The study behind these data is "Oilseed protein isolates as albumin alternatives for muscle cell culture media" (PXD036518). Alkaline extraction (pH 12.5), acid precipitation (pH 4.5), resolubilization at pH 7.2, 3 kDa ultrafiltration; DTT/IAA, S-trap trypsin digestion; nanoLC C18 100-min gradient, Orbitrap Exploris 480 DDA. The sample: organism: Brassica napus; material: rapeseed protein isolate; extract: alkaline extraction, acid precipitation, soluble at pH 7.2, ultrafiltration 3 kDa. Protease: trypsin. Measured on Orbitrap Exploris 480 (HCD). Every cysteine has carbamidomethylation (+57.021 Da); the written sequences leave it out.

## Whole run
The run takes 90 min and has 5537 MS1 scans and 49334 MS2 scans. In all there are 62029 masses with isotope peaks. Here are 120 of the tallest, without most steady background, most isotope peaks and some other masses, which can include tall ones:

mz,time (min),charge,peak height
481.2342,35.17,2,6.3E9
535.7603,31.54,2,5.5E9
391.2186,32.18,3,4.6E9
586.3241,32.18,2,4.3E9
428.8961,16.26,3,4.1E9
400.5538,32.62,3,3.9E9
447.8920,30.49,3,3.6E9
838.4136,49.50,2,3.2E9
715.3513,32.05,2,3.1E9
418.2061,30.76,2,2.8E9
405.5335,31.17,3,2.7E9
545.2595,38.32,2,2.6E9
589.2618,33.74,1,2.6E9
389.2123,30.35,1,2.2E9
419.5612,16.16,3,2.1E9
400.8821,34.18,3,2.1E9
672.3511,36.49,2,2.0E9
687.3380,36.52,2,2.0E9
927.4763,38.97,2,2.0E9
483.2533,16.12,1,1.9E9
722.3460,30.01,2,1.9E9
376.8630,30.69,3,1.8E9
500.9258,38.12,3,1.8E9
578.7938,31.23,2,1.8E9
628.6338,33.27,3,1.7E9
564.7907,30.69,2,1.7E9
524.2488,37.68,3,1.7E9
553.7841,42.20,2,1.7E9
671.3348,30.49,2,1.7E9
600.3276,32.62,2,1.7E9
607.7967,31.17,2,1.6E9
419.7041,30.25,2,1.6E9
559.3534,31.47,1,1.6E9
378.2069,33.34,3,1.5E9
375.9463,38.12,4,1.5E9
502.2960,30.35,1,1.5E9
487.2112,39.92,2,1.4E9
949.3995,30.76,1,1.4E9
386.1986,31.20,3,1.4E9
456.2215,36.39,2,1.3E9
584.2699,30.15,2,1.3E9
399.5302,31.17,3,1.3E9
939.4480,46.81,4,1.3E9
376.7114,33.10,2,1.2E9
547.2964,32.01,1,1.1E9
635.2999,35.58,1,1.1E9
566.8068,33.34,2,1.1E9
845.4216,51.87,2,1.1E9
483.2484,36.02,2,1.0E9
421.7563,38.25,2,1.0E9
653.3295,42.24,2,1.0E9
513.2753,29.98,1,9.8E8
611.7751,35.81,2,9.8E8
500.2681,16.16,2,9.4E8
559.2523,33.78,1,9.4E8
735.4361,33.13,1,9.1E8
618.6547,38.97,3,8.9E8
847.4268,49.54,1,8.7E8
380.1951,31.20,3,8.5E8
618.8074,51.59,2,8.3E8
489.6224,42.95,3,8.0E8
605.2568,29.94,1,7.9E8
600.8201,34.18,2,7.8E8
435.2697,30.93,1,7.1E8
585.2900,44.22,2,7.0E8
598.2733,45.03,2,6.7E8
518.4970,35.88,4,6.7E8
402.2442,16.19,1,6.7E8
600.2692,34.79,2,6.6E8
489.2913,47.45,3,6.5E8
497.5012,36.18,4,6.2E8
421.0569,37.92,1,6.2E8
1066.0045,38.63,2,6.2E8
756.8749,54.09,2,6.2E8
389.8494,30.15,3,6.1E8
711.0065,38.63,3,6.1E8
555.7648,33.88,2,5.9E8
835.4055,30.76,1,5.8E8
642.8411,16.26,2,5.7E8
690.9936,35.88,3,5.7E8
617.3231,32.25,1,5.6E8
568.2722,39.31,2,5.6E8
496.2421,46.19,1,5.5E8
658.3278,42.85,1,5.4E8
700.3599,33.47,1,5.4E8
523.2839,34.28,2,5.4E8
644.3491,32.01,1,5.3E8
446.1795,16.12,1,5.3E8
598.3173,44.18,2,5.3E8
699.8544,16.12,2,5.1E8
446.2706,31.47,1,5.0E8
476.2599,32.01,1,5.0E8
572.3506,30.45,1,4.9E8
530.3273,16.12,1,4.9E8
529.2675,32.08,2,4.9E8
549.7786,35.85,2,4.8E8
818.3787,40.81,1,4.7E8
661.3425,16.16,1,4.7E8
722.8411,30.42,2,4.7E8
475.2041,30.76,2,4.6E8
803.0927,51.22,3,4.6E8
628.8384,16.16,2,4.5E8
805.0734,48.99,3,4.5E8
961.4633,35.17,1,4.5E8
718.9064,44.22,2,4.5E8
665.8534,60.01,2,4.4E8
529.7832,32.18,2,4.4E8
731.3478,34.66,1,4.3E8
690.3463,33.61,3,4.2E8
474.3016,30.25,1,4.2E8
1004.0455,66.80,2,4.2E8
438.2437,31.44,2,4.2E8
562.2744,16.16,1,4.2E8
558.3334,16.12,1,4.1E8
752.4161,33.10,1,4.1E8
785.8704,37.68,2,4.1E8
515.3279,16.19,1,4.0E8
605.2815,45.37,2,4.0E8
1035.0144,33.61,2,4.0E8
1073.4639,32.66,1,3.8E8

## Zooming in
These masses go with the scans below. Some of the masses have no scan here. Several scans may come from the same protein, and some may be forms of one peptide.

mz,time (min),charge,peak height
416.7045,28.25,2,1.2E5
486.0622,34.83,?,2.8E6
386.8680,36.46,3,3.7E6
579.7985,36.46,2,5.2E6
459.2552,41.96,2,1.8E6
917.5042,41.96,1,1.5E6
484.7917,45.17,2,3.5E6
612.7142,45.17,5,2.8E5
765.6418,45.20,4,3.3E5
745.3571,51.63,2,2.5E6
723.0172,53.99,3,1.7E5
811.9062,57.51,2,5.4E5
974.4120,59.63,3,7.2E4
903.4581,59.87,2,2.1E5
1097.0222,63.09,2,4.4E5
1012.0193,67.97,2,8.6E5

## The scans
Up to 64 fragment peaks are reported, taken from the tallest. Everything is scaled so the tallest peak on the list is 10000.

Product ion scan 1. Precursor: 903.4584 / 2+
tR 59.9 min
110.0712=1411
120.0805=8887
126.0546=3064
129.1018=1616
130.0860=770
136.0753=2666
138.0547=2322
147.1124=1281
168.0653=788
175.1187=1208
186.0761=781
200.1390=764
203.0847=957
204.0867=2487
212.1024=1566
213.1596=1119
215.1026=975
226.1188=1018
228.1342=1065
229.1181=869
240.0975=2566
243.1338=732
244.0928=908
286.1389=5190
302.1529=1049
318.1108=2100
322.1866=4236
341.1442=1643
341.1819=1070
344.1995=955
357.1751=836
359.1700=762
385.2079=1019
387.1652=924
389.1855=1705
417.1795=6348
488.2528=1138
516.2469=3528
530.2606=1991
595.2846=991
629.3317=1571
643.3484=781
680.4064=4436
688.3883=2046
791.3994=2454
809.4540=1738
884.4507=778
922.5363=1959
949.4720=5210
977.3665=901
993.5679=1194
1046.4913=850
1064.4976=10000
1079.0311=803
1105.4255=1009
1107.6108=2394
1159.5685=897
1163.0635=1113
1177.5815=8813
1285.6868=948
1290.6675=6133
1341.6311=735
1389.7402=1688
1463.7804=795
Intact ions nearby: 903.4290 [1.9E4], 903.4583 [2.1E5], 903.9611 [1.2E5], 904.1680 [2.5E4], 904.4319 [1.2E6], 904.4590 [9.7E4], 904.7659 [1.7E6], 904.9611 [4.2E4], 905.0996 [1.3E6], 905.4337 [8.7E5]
ID: VDAMVILDGTPVTGDFR
Probability correct: 99%
Alternative assignments: none close
Annotation:
1064.50: y(10)
120.08: Imm-F
1177.58: y(11)
417.18: b(4)
1290.67: y(12)
949.47: y(9)
286.14: b(3)
322.19: y(2)
516.25: b(5)
791.40: y(7)
318.11: int DAM
389.19: a(4)
1389.74: y(13)
629.33: b(6)
175.12: y(1)
488.25: a(5)
213.16: int VI
302.15: int AMV
595.28: y(5)
215.10: b(2)
203.08: int AM
344.20: int MVI
1159.57: y(11)-H2O
229.12: int LD
1046.49: y(10)-H2O

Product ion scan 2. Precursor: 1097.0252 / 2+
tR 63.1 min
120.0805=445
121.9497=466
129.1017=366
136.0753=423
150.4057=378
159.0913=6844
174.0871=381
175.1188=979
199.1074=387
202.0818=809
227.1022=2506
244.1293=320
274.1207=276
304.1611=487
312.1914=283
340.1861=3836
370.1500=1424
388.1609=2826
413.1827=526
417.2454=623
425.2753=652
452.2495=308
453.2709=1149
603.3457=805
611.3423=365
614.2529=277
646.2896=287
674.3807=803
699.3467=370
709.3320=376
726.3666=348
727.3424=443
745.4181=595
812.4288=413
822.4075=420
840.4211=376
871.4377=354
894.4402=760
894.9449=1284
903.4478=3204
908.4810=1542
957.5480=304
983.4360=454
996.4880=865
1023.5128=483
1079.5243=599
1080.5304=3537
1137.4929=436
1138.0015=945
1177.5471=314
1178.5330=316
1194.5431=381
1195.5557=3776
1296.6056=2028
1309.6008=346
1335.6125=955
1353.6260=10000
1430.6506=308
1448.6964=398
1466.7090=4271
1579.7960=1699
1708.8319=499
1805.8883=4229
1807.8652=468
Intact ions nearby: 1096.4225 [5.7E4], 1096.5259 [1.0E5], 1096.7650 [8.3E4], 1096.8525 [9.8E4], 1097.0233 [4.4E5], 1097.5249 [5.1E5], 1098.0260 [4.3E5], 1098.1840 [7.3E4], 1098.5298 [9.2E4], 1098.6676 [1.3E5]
ID: NSWPELLGTN(+0.98)GDYAASVIER
Probability correct: 99%
Alternative assignments: none close
Annotation:
1353.63: y(13)
159.09: Imm-W
1466.71: y(14)
1805.89: y(17)
340.19: int PEL
1195.56: y(11)
1080.53: y(10)
903.45: y(17)^2
388.16: b(3)
227.10: int PE
1296.61: y(12)
1579.80: y(15)
908.48: y(8)
370.15: b(3)-H2O
894.94: y(17)-H2O^2 13C
453.27: int PELL
175.12: y(1)
1335.61: y(13)-H2O
996.49: y(18)^2
202.08: b(2)
603.35: y(5)
674.38: y(6)
894.44: y(17)-H2O^2
417.25: y(3)
745.42: y(7)
413.18: int WPE
1708.83: y(16)
304.16: y(2)
1023.51: y(9)
727.34: b(6)
136.08: Imm-Y
822.41: b(7)-H2O
812.43: a(7)
1448.70: y(14)-H2O
199.11: int PE-CO
174.09: a(2)
840.42: b(7)
709.33: b(6)-H2O
699.35: a(6)
611.34: int PELLGT
1178.53: y(11)-NH3
1177.55: y(11)-H2O
614.25: b(5)
274.12: int SW

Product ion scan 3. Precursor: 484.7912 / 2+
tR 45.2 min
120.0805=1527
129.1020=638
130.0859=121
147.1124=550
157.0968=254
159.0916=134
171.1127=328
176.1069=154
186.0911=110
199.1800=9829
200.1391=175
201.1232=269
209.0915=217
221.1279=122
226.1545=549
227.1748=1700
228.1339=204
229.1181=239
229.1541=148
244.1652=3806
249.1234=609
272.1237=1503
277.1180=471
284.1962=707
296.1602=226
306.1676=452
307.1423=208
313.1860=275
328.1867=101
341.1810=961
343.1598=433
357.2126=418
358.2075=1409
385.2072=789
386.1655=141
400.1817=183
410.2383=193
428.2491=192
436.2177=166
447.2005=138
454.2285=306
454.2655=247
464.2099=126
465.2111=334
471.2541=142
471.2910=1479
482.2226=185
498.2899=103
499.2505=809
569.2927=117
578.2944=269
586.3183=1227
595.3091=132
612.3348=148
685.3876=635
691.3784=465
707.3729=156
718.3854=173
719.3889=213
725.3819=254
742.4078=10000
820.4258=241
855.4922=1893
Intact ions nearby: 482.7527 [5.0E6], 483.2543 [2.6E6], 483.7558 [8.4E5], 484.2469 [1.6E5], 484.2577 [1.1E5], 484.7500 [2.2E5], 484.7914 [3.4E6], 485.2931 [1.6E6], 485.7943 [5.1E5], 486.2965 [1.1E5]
ID: IIGVDLNPK
Probability correct: 99%
Alternative assignments: none close
Annotation:
742.41: y(7)
199.18: a(2)
244.17: y(2)
855.49: y(8)
227.17: b(2)
272.12: int GVD
471.29: y(4)
358.21: y(3)
586.32: y(5)
341.18: y(3)-NH3
385.21: int IGVD
284.20: b(3)
129.10: y(1)-H2O
685.39: y(6)
147.11: y(1)
226.15: y(2)-H2O
343.16: int DLN
171.11: int IG
201.12: int DL-CO
725.38: y(7)-NH3
157.10: int GV
454.27: y(4)-NH3
229.12: int DL
228.13: int LN
428.25: y(8)^2
200.14: int LN-CO
130.09: y(1)-NH3
569.29: y(5)-NH3
498.29: b(5)
328.19: int VDL

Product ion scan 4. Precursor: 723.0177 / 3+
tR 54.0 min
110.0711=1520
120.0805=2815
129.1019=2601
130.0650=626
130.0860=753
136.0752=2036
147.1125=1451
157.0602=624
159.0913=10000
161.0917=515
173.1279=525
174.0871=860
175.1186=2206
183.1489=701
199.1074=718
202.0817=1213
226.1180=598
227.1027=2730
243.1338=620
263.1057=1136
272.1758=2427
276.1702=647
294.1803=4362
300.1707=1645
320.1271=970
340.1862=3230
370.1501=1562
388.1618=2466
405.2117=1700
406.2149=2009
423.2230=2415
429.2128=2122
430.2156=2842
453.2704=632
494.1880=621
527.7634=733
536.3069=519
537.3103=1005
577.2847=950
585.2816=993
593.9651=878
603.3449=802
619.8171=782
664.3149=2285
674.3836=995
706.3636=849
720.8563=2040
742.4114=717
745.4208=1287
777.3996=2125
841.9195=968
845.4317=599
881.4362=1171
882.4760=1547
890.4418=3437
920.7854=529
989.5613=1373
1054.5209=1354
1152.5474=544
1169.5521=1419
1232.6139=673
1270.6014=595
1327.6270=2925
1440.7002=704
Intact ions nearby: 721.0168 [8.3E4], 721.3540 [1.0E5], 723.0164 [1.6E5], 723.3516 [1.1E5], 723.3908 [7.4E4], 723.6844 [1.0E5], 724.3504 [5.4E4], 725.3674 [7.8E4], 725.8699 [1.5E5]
ID: NSWPELLGTN(+0.98)GDHAASVIER
Probability correct: 99%
Alternative assignments: none close
Annotation:
159.09: Imm-W
890.44: y(17)^2
340.19: int PEL
1327.63: y(13)
227.10: int PE
388.16: b(3)
664.31: y(13)^2
175.12: y(1)
777.40: y(15)^2
720.86: y(14)^2
370.15: b(3)-H2O
882.48: y(8)
110.07: Imm-H
1169.55: y(11)
1054.52: y(10)
745.42: y(7)
202.08: b(2)
881.44: y(17)-H2O^2
674.38: y(6)
585.28: y(11)^2
841.92: y(16)^2
593.97: y(17)^3
174.09: a(2)
603.34: y(5)
527.76: y(10)^2
199.11: int PE-CO
1440.70: y(14)
453.27: int PELL
243.13: int EL
1270.60: y(12)

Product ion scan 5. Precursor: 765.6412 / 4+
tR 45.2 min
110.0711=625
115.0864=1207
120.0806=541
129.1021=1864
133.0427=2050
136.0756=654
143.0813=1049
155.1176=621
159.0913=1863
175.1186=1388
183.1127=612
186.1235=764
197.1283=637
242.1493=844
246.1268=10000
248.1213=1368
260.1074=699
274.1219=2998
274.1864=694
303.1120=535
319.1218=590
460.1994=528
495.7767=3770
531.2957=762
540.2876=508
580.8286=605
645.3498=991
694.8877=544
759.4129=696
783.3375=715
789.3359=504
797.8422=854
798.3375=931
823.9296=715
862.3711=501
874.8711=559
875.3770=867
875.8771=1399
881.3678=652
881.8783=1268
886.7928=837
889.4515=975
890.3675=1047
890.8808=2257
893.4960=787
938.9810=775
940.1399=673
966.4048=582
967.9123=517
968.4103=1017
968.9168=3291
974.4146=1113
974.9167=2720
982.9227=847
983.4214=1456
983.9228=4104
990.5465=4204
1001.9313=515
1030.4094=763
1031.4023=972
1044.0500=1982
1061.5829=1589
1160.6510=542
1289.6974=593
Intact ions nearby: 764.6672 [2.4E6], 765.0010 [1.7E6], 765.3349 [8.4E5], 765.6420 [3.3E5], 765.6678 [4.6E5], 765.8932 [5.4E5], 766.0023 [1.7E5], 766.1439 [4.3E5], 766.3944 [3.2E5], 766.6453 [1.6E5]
ID: AAVCWEAGKPLVMEEVEVAPPQKHEVR
Probability correct: 99%
Alternative assignments: none close
Annotation:
990.55: y(8)
495.78: y(8)^2
133.04: Imm-C(cam)
1044.05: y(18)^2
159.09: Imm-W
1061.58: y(9)
175.12: y(1)
115.09: a(2)
143.08: b(2)
645.35: y(11)^2
889.45: y(15)^2
242.15: b(3)
886.79: y(23)^3
893.50: y(7)
938.98: y(16)^2
531.30: y(9)^2
823.93: y(14)^2
759.41: y(13)^2
274.19: y(2)
940.14: y(24)^3
110.07: Imm-H
580.83: y(10)^2
1289.70: y(11)
694.89: y(12)^2
1160.65: y(10)
540.29: y(4)

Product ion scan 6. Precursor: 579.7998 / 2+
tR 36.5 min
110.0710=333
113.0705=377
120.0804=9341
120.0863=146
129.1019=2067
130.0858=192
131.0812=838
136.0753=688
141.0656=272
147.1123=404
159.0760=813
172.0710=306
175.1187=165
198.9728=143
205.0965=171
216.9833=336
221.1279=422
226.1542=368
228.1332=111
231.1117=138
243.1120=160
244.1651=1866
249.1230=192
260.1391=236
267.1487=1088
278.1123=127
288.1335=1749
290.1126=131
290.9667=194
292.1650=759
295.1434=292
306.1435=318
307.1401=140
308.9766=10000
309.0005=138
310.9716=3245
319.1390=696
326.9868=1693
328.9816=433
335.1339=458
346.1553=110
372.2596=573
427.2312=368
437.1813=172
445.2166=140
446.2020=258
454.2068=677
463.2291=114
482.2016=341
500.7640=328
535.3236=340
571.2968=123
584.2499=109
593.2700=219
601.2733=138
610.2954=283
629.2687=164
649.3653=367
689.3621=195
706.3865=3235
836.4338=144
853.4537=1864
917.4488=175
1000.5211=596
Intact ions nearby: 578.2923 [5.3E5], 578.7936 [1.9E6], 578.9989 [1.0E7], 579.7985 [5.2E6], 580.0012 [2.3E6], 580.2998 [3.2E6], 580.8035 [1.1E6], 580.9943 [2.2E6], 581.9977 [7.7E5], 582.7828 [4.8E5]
ID: GTFFGNYKPK
Probability correct: 99%
Alternative assignments: none close
Annotation:
120.08: Imm-F
706.39: y(6)
129.10: y(1)-H2O
244.17: y(2)
853.45: y(7)
288.13: b(3)-H2O
267.15: int FF-CO
131.08: a(2)
159.08: b(2)
292.17: int YK
319.14: int FGN
136.08: Imm-Y
1000.52: y(8)
372.26: y(3)
335.13: int GNY
221.13: int TF-CO
147.11: y(1)
226.15: y(2)-H2O
427.23: y(7)^2
649.37: y(5)
482.20: int FGNY
535.32: y(4)
500.76: y(8)^2
306.14: b(3)
172.07: int GN
295.14: int FF
141.07: b(2)-H2O
689.36: y(6)-NH3
130.09: y(1)-NH3
249.12: int TF
205.10: int FG
836.43: y(7)-NH3
231.11: int TF-H2O
278.11: int NY
463.23: int GNYK

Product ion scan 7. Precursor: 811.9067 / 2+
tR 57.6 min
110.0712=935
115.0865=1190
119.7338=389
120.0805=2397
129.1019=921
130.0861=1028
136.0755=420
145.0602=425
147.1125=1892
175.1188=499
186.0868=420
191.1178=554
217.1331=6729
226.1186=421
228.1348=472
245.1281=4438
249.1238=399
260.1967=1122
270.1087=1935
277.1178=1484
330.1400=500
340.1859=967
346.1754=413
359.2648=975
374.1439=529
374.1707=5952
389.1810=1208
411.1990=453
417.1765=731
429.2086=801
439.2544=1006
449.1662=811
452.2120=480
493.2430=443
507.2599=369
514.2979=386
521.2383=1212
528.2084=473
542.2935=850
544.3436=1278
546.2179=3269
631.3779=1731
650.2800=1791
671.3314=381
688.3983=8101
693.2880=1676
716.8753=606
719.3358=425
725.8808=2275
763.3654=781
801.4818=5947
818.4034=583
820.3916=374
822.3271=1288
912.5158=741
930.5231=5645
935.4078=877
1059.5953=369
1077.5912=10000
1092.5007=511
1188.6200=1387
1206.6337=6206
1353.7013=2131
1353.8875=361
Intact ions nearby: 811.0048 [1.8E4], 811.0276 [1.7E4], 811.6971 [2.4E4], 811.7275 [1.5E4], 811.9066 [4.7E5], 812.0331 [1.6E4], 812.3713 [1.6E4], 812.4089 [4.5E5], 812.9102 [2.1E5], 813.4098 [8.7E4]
ID: GDPFEFELGSGQVIK
Probability correct: 99%
Alternative assignments: none close
Annotation:
1077.59: y(10)
688.40: y(7)
217.13: int PF-CO
1206.63: y(11)
374.17: int PFE
801.48: y(8)
930.52: y(9)
245.13: int PF
546.22: b(5)
120.08: Imm-F
725.88: y(13)^2
1353.70: y(12)
270.11: b(3)
147.11: y(1)
650.28: int PFEFE
631.38: y(6)
693.29: b(6)
277.12: int FE
1188.62: y(11)-H2O
822.33: b(7)
544.34: y(5)
521.24: int PFEF
389.18: a(4)
260.20: y(2)
130.09: y(1)-NH3
359.26: y(3)
129.10: y(1)-H2O
935.41: b(8)
763.37: int PFEFEL
912.52: y(9)-H2O
417.18: b(4)
716.88: y(13)-H2O^2
330.14: int GSGQ
528.21: b(5)-H2O
228.13: int QV
145.06: a(2)
186.09: int GQ
249.12: int FE-CO

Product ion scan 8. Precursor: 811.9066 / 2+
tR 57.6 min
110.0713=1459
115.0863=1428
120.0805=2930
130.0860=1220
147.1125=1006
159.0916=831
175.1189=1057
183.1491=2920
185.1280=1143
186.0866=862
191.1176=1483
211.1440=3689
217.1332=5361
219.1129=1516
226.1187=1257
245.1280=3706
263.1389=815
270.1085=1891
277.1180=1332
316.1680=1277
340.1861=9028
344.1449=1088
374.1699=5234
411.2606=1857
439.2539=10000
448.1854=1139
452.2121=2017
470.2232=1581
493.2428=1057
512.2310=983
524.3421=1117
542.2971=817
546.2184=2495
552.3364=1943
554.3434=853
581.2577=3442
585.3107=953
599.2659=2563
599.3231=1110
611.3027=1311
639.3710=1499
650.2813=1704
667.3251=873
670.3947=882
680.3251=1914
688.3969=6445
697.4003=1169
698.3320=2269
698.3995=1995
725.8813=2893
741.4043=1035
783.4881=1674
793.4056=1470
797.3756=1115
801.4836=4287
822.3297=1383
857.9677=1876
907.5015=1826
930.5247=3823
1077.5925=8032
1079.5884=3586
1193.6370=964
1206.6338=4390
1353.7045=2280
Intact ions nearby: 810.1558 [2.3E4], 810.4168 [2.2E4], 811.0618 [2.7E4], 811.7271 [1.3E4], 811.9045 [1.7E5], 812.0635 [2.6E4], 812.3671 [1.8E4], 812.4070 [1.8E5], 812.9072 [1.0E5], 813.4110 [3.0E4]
Same precursor as scan 7 and at about the same time. The peaks in common include scan 7's y(1), y(7), y(8), y(9), y(10), y(11), y(12) and y(13)^2.
ID: GDPFEFELGSGQVIK
Probability correct: 99%
Alternative assignments: none close
Annotation:
1077.59: y(10)
688.40: y(7)
374.17: int PFE
1206.63: y(11)
801.48: y(8)
930.52: y(9)
120.08: Imm-F
725.88: y(13)^2
546.22: b(5)
1353.70: y(12)
270.11: b(3)
650.28: int PFEFE
822.33: b(7)
130.09: y(1)-NH3
147.11: y(1)

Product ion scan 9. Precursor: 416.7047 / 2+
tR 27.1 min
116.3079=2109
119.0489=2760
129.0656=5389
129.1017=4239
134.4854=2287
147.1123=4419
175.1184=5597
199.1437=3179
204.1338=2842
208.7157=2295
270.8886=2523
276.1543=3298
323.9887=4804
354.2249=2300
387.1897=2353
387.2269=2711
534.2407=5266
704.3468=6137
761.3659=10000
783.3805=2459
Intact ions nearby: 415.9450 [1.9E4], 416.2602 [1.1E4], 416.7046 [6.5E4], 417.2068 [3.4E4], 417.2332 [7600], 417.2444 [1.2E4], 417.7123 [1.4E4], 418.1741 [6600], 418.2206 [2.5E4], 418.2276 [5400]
ID: AGGLEEEK
Probability correct: 98%
Alternative assignments: none close
Annotation:
761.37: y(7)
704.35: y(6)
129.07: b(2)
534.24: y(4)
147.11: y(1)
129.10: y(1)-H2O
276.15: y(2)
387.19: y(3)-H2O

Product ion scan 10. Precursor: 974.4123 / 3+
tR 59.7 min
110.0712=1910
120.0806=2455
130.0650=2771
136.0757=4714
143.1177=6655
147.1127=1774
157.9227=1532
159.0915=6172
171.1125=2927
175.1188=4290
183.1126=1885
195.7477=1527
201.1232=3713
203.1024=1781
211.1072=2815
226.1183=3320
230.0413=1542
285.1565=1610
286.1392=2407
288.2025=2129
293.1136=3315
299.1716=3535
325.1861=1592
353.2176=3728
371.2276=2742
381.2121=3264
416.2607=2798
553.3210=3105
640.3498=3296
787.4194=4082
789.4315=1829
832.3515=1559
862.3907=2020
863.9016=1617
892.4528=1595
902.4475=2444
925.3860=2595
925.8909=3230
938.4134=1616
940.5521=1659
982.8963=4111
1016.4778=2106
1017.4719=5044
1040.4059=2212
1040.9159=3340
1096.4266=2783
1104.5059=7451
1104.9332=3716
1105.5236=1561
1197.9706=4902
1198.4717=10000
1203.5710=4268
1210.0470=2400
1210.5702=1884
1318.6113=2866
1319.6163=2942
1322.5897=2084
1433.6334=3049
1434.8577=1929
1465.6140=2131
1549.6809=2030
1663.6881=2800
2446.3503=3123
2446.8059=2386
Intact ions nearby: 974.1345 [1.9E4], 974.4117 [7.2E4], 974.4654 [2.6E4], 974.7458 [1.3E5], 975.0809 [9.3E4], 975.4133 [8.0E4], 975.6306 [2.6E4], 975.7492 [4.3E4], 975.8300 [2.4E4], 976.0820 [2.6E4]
ID: EVGLQWEDDWDDDDVSDDFSHQLR
Probability correct: 99%
Alternative assignments: none close
Annotation:
1198.47: y(19)^2 13C
1104.51: y(9)
143.12: int GL-CO
159.09: Imm-W
1017.47: y(8)
1197.97: y(19)^2
175.12: y(1)
1203.57: y(10)
982.90: y(16)^2
787.42: y(6)
1104.93: y(18)^2
201.12: a(2)
299.17: int GLQ
1040.92: y(17)^2 13C
640.35: y(5)
381.21: b(4)-H2O
925.89: y(15)^2 13C
553.32: y(4)
1433.63: y(12)
1319.62: y(11) 13C
171.11: int GL
1318.61: y(11)
211.11: b(2)-H2O
1663.69: y(14)
416.26: y(3)
1096.43: y(18)-NH3^2
925.39: y(15)^2
120.08: Imm-F
902.45: y(7)
286.14: b(3)
1040.41: y(17)^2
288.20: y(2)
110.07: Imm-H
832.35: y(14)^2

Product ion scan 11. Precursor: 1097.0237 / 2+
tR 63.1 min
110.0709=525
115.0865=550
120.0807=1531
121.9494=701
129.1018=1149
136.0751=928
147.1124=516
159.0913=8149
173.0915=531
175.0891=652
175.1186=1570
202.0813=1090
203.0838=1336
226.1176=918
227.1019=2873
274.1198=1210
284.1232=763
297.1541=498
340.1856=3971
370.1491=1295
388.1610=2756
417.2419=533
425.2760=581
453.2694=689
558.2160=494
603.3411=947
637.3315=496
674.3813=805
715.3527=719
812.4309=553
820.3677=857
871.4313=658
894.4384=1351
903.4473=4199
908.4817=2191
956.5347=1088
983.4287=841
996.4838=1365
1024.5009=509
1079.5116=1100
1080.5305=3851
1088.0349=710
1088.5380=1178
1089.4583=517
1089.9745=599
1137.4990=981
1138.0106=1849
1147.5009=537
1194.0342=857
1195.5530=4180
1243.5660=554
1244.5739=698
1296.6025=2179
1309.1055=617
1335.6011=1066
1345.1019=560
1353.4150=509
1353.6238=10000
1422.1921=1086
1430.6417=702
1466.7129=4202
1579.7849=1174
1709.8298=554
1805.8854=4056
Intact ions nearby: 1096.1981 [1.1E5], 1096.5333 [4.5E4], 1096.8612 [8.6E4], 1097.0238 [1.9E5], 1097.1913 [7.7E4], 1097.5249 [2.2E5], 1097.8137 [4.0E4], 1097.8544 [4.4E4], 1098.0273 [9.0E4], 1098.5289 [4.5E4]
Same precursor as scan 2 and at about the same time. Shared peaks include scan 2's y(11), y(12), y(13), y(14), y(15), y(17), y(17)^2 and y(18)^2.
ID: NSWPELLGTN(+0.98)GDYAASVIER
Probability correct: 99%
Alternative assignments: none close
Annotation:
1353.62: y(13)
159.09: Imm-W
1466.71: y(14)
903.45: y(17)^2
1195.55: y(11)
1805.89: y(17)
340.19: int PEL
1080.53: y(10)
227.10: int PE
388.16: b(3)
908.48: y(8)
1296.60: y(12)
175.12: y(1)
996.48: y(18)^2
894.44: y(17)-H2O^2
370.15: b(3)-H2O
274.12: int SW
1579.78: y(15)
202.08: b(2)
1335.60: y(13)-H2O
603.34: y(5)
136.08: Imm-Y
674.38: y(6)
453.27: int PELL
417.24: y(3)

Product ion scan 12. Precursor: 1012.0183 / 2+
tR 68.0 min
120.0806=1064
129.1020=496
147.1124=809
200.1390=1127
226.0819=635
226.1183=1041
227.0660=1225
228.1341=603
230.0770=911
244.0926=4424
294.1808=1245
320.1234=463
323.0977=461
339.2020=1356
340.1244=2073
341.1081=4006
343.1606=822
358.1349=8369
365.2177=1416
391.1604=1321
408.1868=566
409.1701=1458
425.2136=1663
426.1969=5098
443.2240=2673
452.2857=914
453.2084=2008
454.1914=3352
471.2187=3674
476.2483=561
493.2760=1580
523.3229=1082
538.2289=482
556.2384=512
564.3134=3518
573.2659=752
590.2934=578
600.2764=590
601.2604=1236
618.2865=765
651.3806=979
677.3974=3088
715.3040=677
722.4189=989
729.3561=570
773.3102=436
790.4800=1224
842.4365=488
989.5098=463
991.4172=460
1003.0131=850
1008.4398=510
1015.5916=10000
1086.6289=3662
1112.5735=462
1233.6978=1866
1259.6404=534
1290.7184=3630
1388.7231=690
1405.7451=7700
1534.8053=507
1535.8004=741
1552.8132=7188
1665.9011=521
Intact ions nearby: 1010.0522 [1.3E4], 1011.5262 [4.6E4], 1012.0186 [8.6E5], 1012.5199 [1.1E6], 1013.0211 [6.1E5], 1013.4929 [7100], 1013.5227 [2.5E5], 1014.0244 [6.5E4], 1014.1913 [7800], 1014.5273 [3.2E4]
ID: not identified

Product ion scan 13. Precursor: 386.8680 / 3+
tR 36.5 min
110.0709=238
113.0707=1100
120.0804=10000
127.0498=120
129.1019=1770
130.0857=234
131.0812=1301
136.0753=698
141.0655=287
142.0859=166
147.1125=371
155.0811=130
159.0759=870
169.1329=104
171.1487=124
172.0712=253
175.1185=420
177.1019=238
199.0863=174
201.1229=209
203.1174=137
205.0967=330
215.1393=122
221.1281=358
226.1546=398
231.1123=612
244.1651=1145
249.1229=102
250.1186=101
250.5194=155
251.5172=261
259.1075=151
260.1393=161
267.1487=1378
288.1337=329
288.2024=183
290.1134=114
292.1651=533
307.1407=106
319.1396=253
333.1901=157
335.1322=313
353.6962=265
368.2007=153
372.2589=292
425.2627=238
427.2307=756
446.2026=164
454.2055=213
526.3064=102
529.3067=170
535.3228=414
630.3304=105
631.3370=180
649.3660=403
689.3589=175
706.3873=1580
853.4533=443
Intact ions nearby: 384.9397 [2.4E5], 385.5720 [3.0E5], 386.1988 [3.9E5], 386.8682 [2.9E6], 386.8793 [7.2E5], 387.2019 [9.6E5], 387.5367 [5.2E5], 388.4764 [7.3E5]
Same neutral mass as scan 6, in a different charge state and at about the same time. Recurring here: that scan's y(1), y(2), y(3), y(4), y(5), y(6), y(7) and y(7)^2.
ID: GTFFGNYKPK
Probability correct: 99%
Alternative assignments: none close
Annotation:
120.08: Imm-F
129.10: y(1)-H2O
706.39: y(6)
131.08: a(2)
244.17: y(2)
159.08: b(2)
427.23: y(7)^2
136.08: Imm-Y
231.11: int TF-H2O
292.17: int YK
853.45: y(7)
535.32: y(4)
649.37: y(5)
226.15: y(2)-H2O
147.11: y(1)
221.13: int TF-CO
205.10: int FG
288.13: b(3)-H2O
335.13: int GNY
372.26: y(3)
141.07: b(2)-H2O
353.70: y(6)^2
319.14: int FGN
172.07: int GN
177.10: int FG-CO
130.09: y(1)-NH3
689.36: y(6)-NH3
249.12: int TF

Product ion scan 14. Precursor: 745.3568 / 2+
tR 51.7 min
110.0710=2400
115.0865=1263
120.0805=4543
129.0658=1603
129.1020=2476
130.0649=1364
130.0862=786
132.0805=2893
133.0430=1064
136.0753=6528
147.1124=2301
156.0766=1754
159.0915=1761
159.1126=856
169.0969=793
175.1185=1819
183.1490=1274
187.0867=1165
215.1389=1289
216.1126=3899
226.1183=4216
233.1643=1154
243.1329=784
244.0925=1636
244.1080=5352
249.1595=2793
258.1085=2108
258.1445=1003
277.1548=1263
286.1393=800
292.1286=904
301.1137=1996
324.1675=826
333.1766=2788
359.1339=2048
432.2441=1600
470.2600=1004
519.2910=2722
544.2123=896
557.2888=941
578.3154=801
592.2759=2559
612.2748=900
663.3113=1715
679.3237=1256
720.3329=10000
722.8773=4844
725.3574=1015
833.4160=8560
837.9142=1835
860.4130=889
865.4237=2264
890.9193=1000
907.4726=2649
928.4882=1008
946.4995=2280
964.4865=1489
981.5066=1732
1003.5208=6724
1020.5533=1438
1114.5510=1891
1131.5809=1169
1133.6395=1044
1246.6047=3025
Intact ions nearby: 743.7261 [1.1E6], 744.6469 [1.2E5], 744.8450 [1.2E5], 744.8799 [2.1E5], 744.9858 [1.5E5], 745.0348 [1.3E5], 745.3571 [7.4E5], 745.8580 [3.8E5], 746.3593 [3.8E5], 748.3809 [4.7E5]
ID: GWDQGLLGACVGEK
Probability correct: 99%
Alternative assignments: none close
Annotation:
720.33: y(7)
833.42: y(8)
1003.52: y(10)
244.11: b(2)
216.11: a(2)
1246.60: y(12)
333.18: y(3)
592.28: y(5)
129.10: y(1)-H2O
147.11: y(1)
946.50: y(9)
359.13: b(3)
301.11: int DQG
1114.55: y(11)-NH3
159.09: Imm-W
663.31: y(6)
244.09: int DQ
129.07: int GA
432.24: y(4)
1131.58: y(11)
133.04: Imm-C(cam)
928.49: y(9)-H2O
258.14: y(2)-H2O
557.29: y(11)-H2O^2
544.21: b(5)
286.14: int VGE
130.09: y(1)-NH3

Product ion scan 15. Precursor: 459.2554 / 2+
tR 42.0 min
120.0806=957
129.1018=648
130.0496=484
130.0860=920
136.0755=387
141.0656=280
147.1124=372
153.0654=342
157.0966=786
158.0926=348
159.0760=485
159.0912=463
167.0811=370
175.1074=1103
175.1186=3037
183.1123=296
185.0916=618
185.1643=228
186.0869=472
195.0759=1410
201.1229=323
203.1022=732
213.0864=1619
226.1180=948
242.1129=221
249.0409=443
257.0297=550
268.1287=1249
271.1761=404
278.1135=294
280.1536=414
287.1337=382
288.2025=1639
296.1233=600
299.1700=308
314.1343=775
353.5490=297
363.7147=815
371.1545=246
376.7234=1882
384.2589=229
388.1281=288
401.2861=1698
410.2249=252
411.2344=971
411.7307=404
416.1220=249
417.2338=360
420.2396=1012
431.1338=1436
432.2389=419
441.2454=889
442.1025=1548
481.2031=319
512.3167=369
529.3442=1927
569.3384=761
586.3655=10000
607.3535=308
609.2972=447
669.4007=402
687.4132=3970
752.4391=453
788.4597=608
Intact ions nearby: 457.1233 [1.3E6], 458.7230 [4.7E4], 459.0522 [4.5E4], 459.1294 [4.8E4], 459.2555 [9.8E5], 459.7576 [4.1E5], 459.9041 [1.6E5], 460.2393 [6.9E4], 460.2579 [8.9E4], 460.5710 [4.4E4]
ID: (+42.01)-STTGQIIR
Probability correct: 99%
Alternative assignments: none close
Annotation:
586.37: y(5)
687.41: y(6)
175.12: y(1)
529.34: y(4)
401.29: y(3)
288.20: y(2)
213.09: b(2)-H2O
314.13: b(3)-H2O
569.34: y(5)-NH3
203.10: a(2)
788.46: y(7)
159.08: int TG
130.05: b(1)
186.09: int GQ
271.18: y(2)-NH3
669.40: y(6)-H2O
287.13: int TGQ
512.32: y(4)-NH3
158.09: y(1)-NH3
299.17: int GQI
141.07: int TG-H2O
371.15: b(4)-H2O
384.26: y(3)-NH3

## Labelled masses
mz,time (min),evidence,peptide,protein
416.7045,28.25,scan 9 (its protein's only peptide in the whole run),AGGLEEEK,Cysteine protease (A0ABQ7Y9Z8) (rests on one peptide)
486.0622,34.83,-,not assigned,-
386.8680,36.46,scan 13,GTFFGNYKPK,alcohol dehydrogenase (A0A816QTA4)
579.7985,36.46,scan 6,GTFFGNYKPK,alcohol dehydrogenase (A0A816QTA4)
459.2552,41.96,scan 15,(+42.01)-STTGQIIR,alcohol dehydrogenase (A0A816QTA4)
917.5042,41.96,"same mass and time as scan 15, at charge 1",(+42.01)-STTGQIIR,alcohol dehydrogenase (A0A816QTA4)
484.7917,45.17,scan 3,IIGVDLNPK,alcohol dehydrogenase (A0A816QTA4)
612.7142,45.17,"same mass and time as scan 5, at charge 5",AAVCWEAGKPLVMEEVEVAPPQKHEVR,alcohol dehydrogenase (A0A816QTA4)
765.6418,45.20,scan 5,AAVCWEAGKPLVMEEVEVAPPQKHEVR,alcohol dehydrogenase (A0A816QTA4)
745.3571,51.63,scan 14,GWDQGLLGACVGEK,peptidylprolyl isomerase (A0ABQ7YP95)
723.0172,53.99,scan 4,NSWPELLGTN(+0.98)GDHAASVIER,Uncharacterized protein (A0ABQ8DPT4)
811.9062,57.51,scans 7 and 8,GDPFEFELGSGQVIK,a variant or close relative of peptidylprolyl isomerase (A0ABQ7YP95)
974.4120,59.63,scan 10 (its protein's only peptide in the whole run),EVGLQWEDDWDDDDVSDDFSHQLR,26S proteasome complex subunit SEM1 (A0A816X1K5) (rests on one peptide)
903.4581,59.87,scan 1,VDAMVILDGTPVTGDFR,Uncharacterized protein (A0ABQ8DPT4)
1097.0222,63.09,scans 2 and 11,NSWPELLGTN(+0.98)GDYAASVIER,a variant or close relative of Uncharacterized protein (A0ABQ8DPT4)
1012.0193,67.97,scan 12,not assigned,-

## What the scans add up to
- Scans 1, 2, 4 and 11: 3 peptides of Uncharacterized protein (HID58_016247, A0ABQ8DPT4) or of its close relatives.
- Scans 3, 5, 6, 13 and 15: 4 peptides of alcohol dehydrogenase (DARMORV10_C06P51280.1, A0A816QTA4). These scans cover residues 2-9, 12-38, 222-230 and 319-328 of its 379 residues.
- Scans 7, 8 and 14: 2 peptides of peptidylprolyl isomerase (HID58_077028, A0ABQ7YP95) or of its close relatives.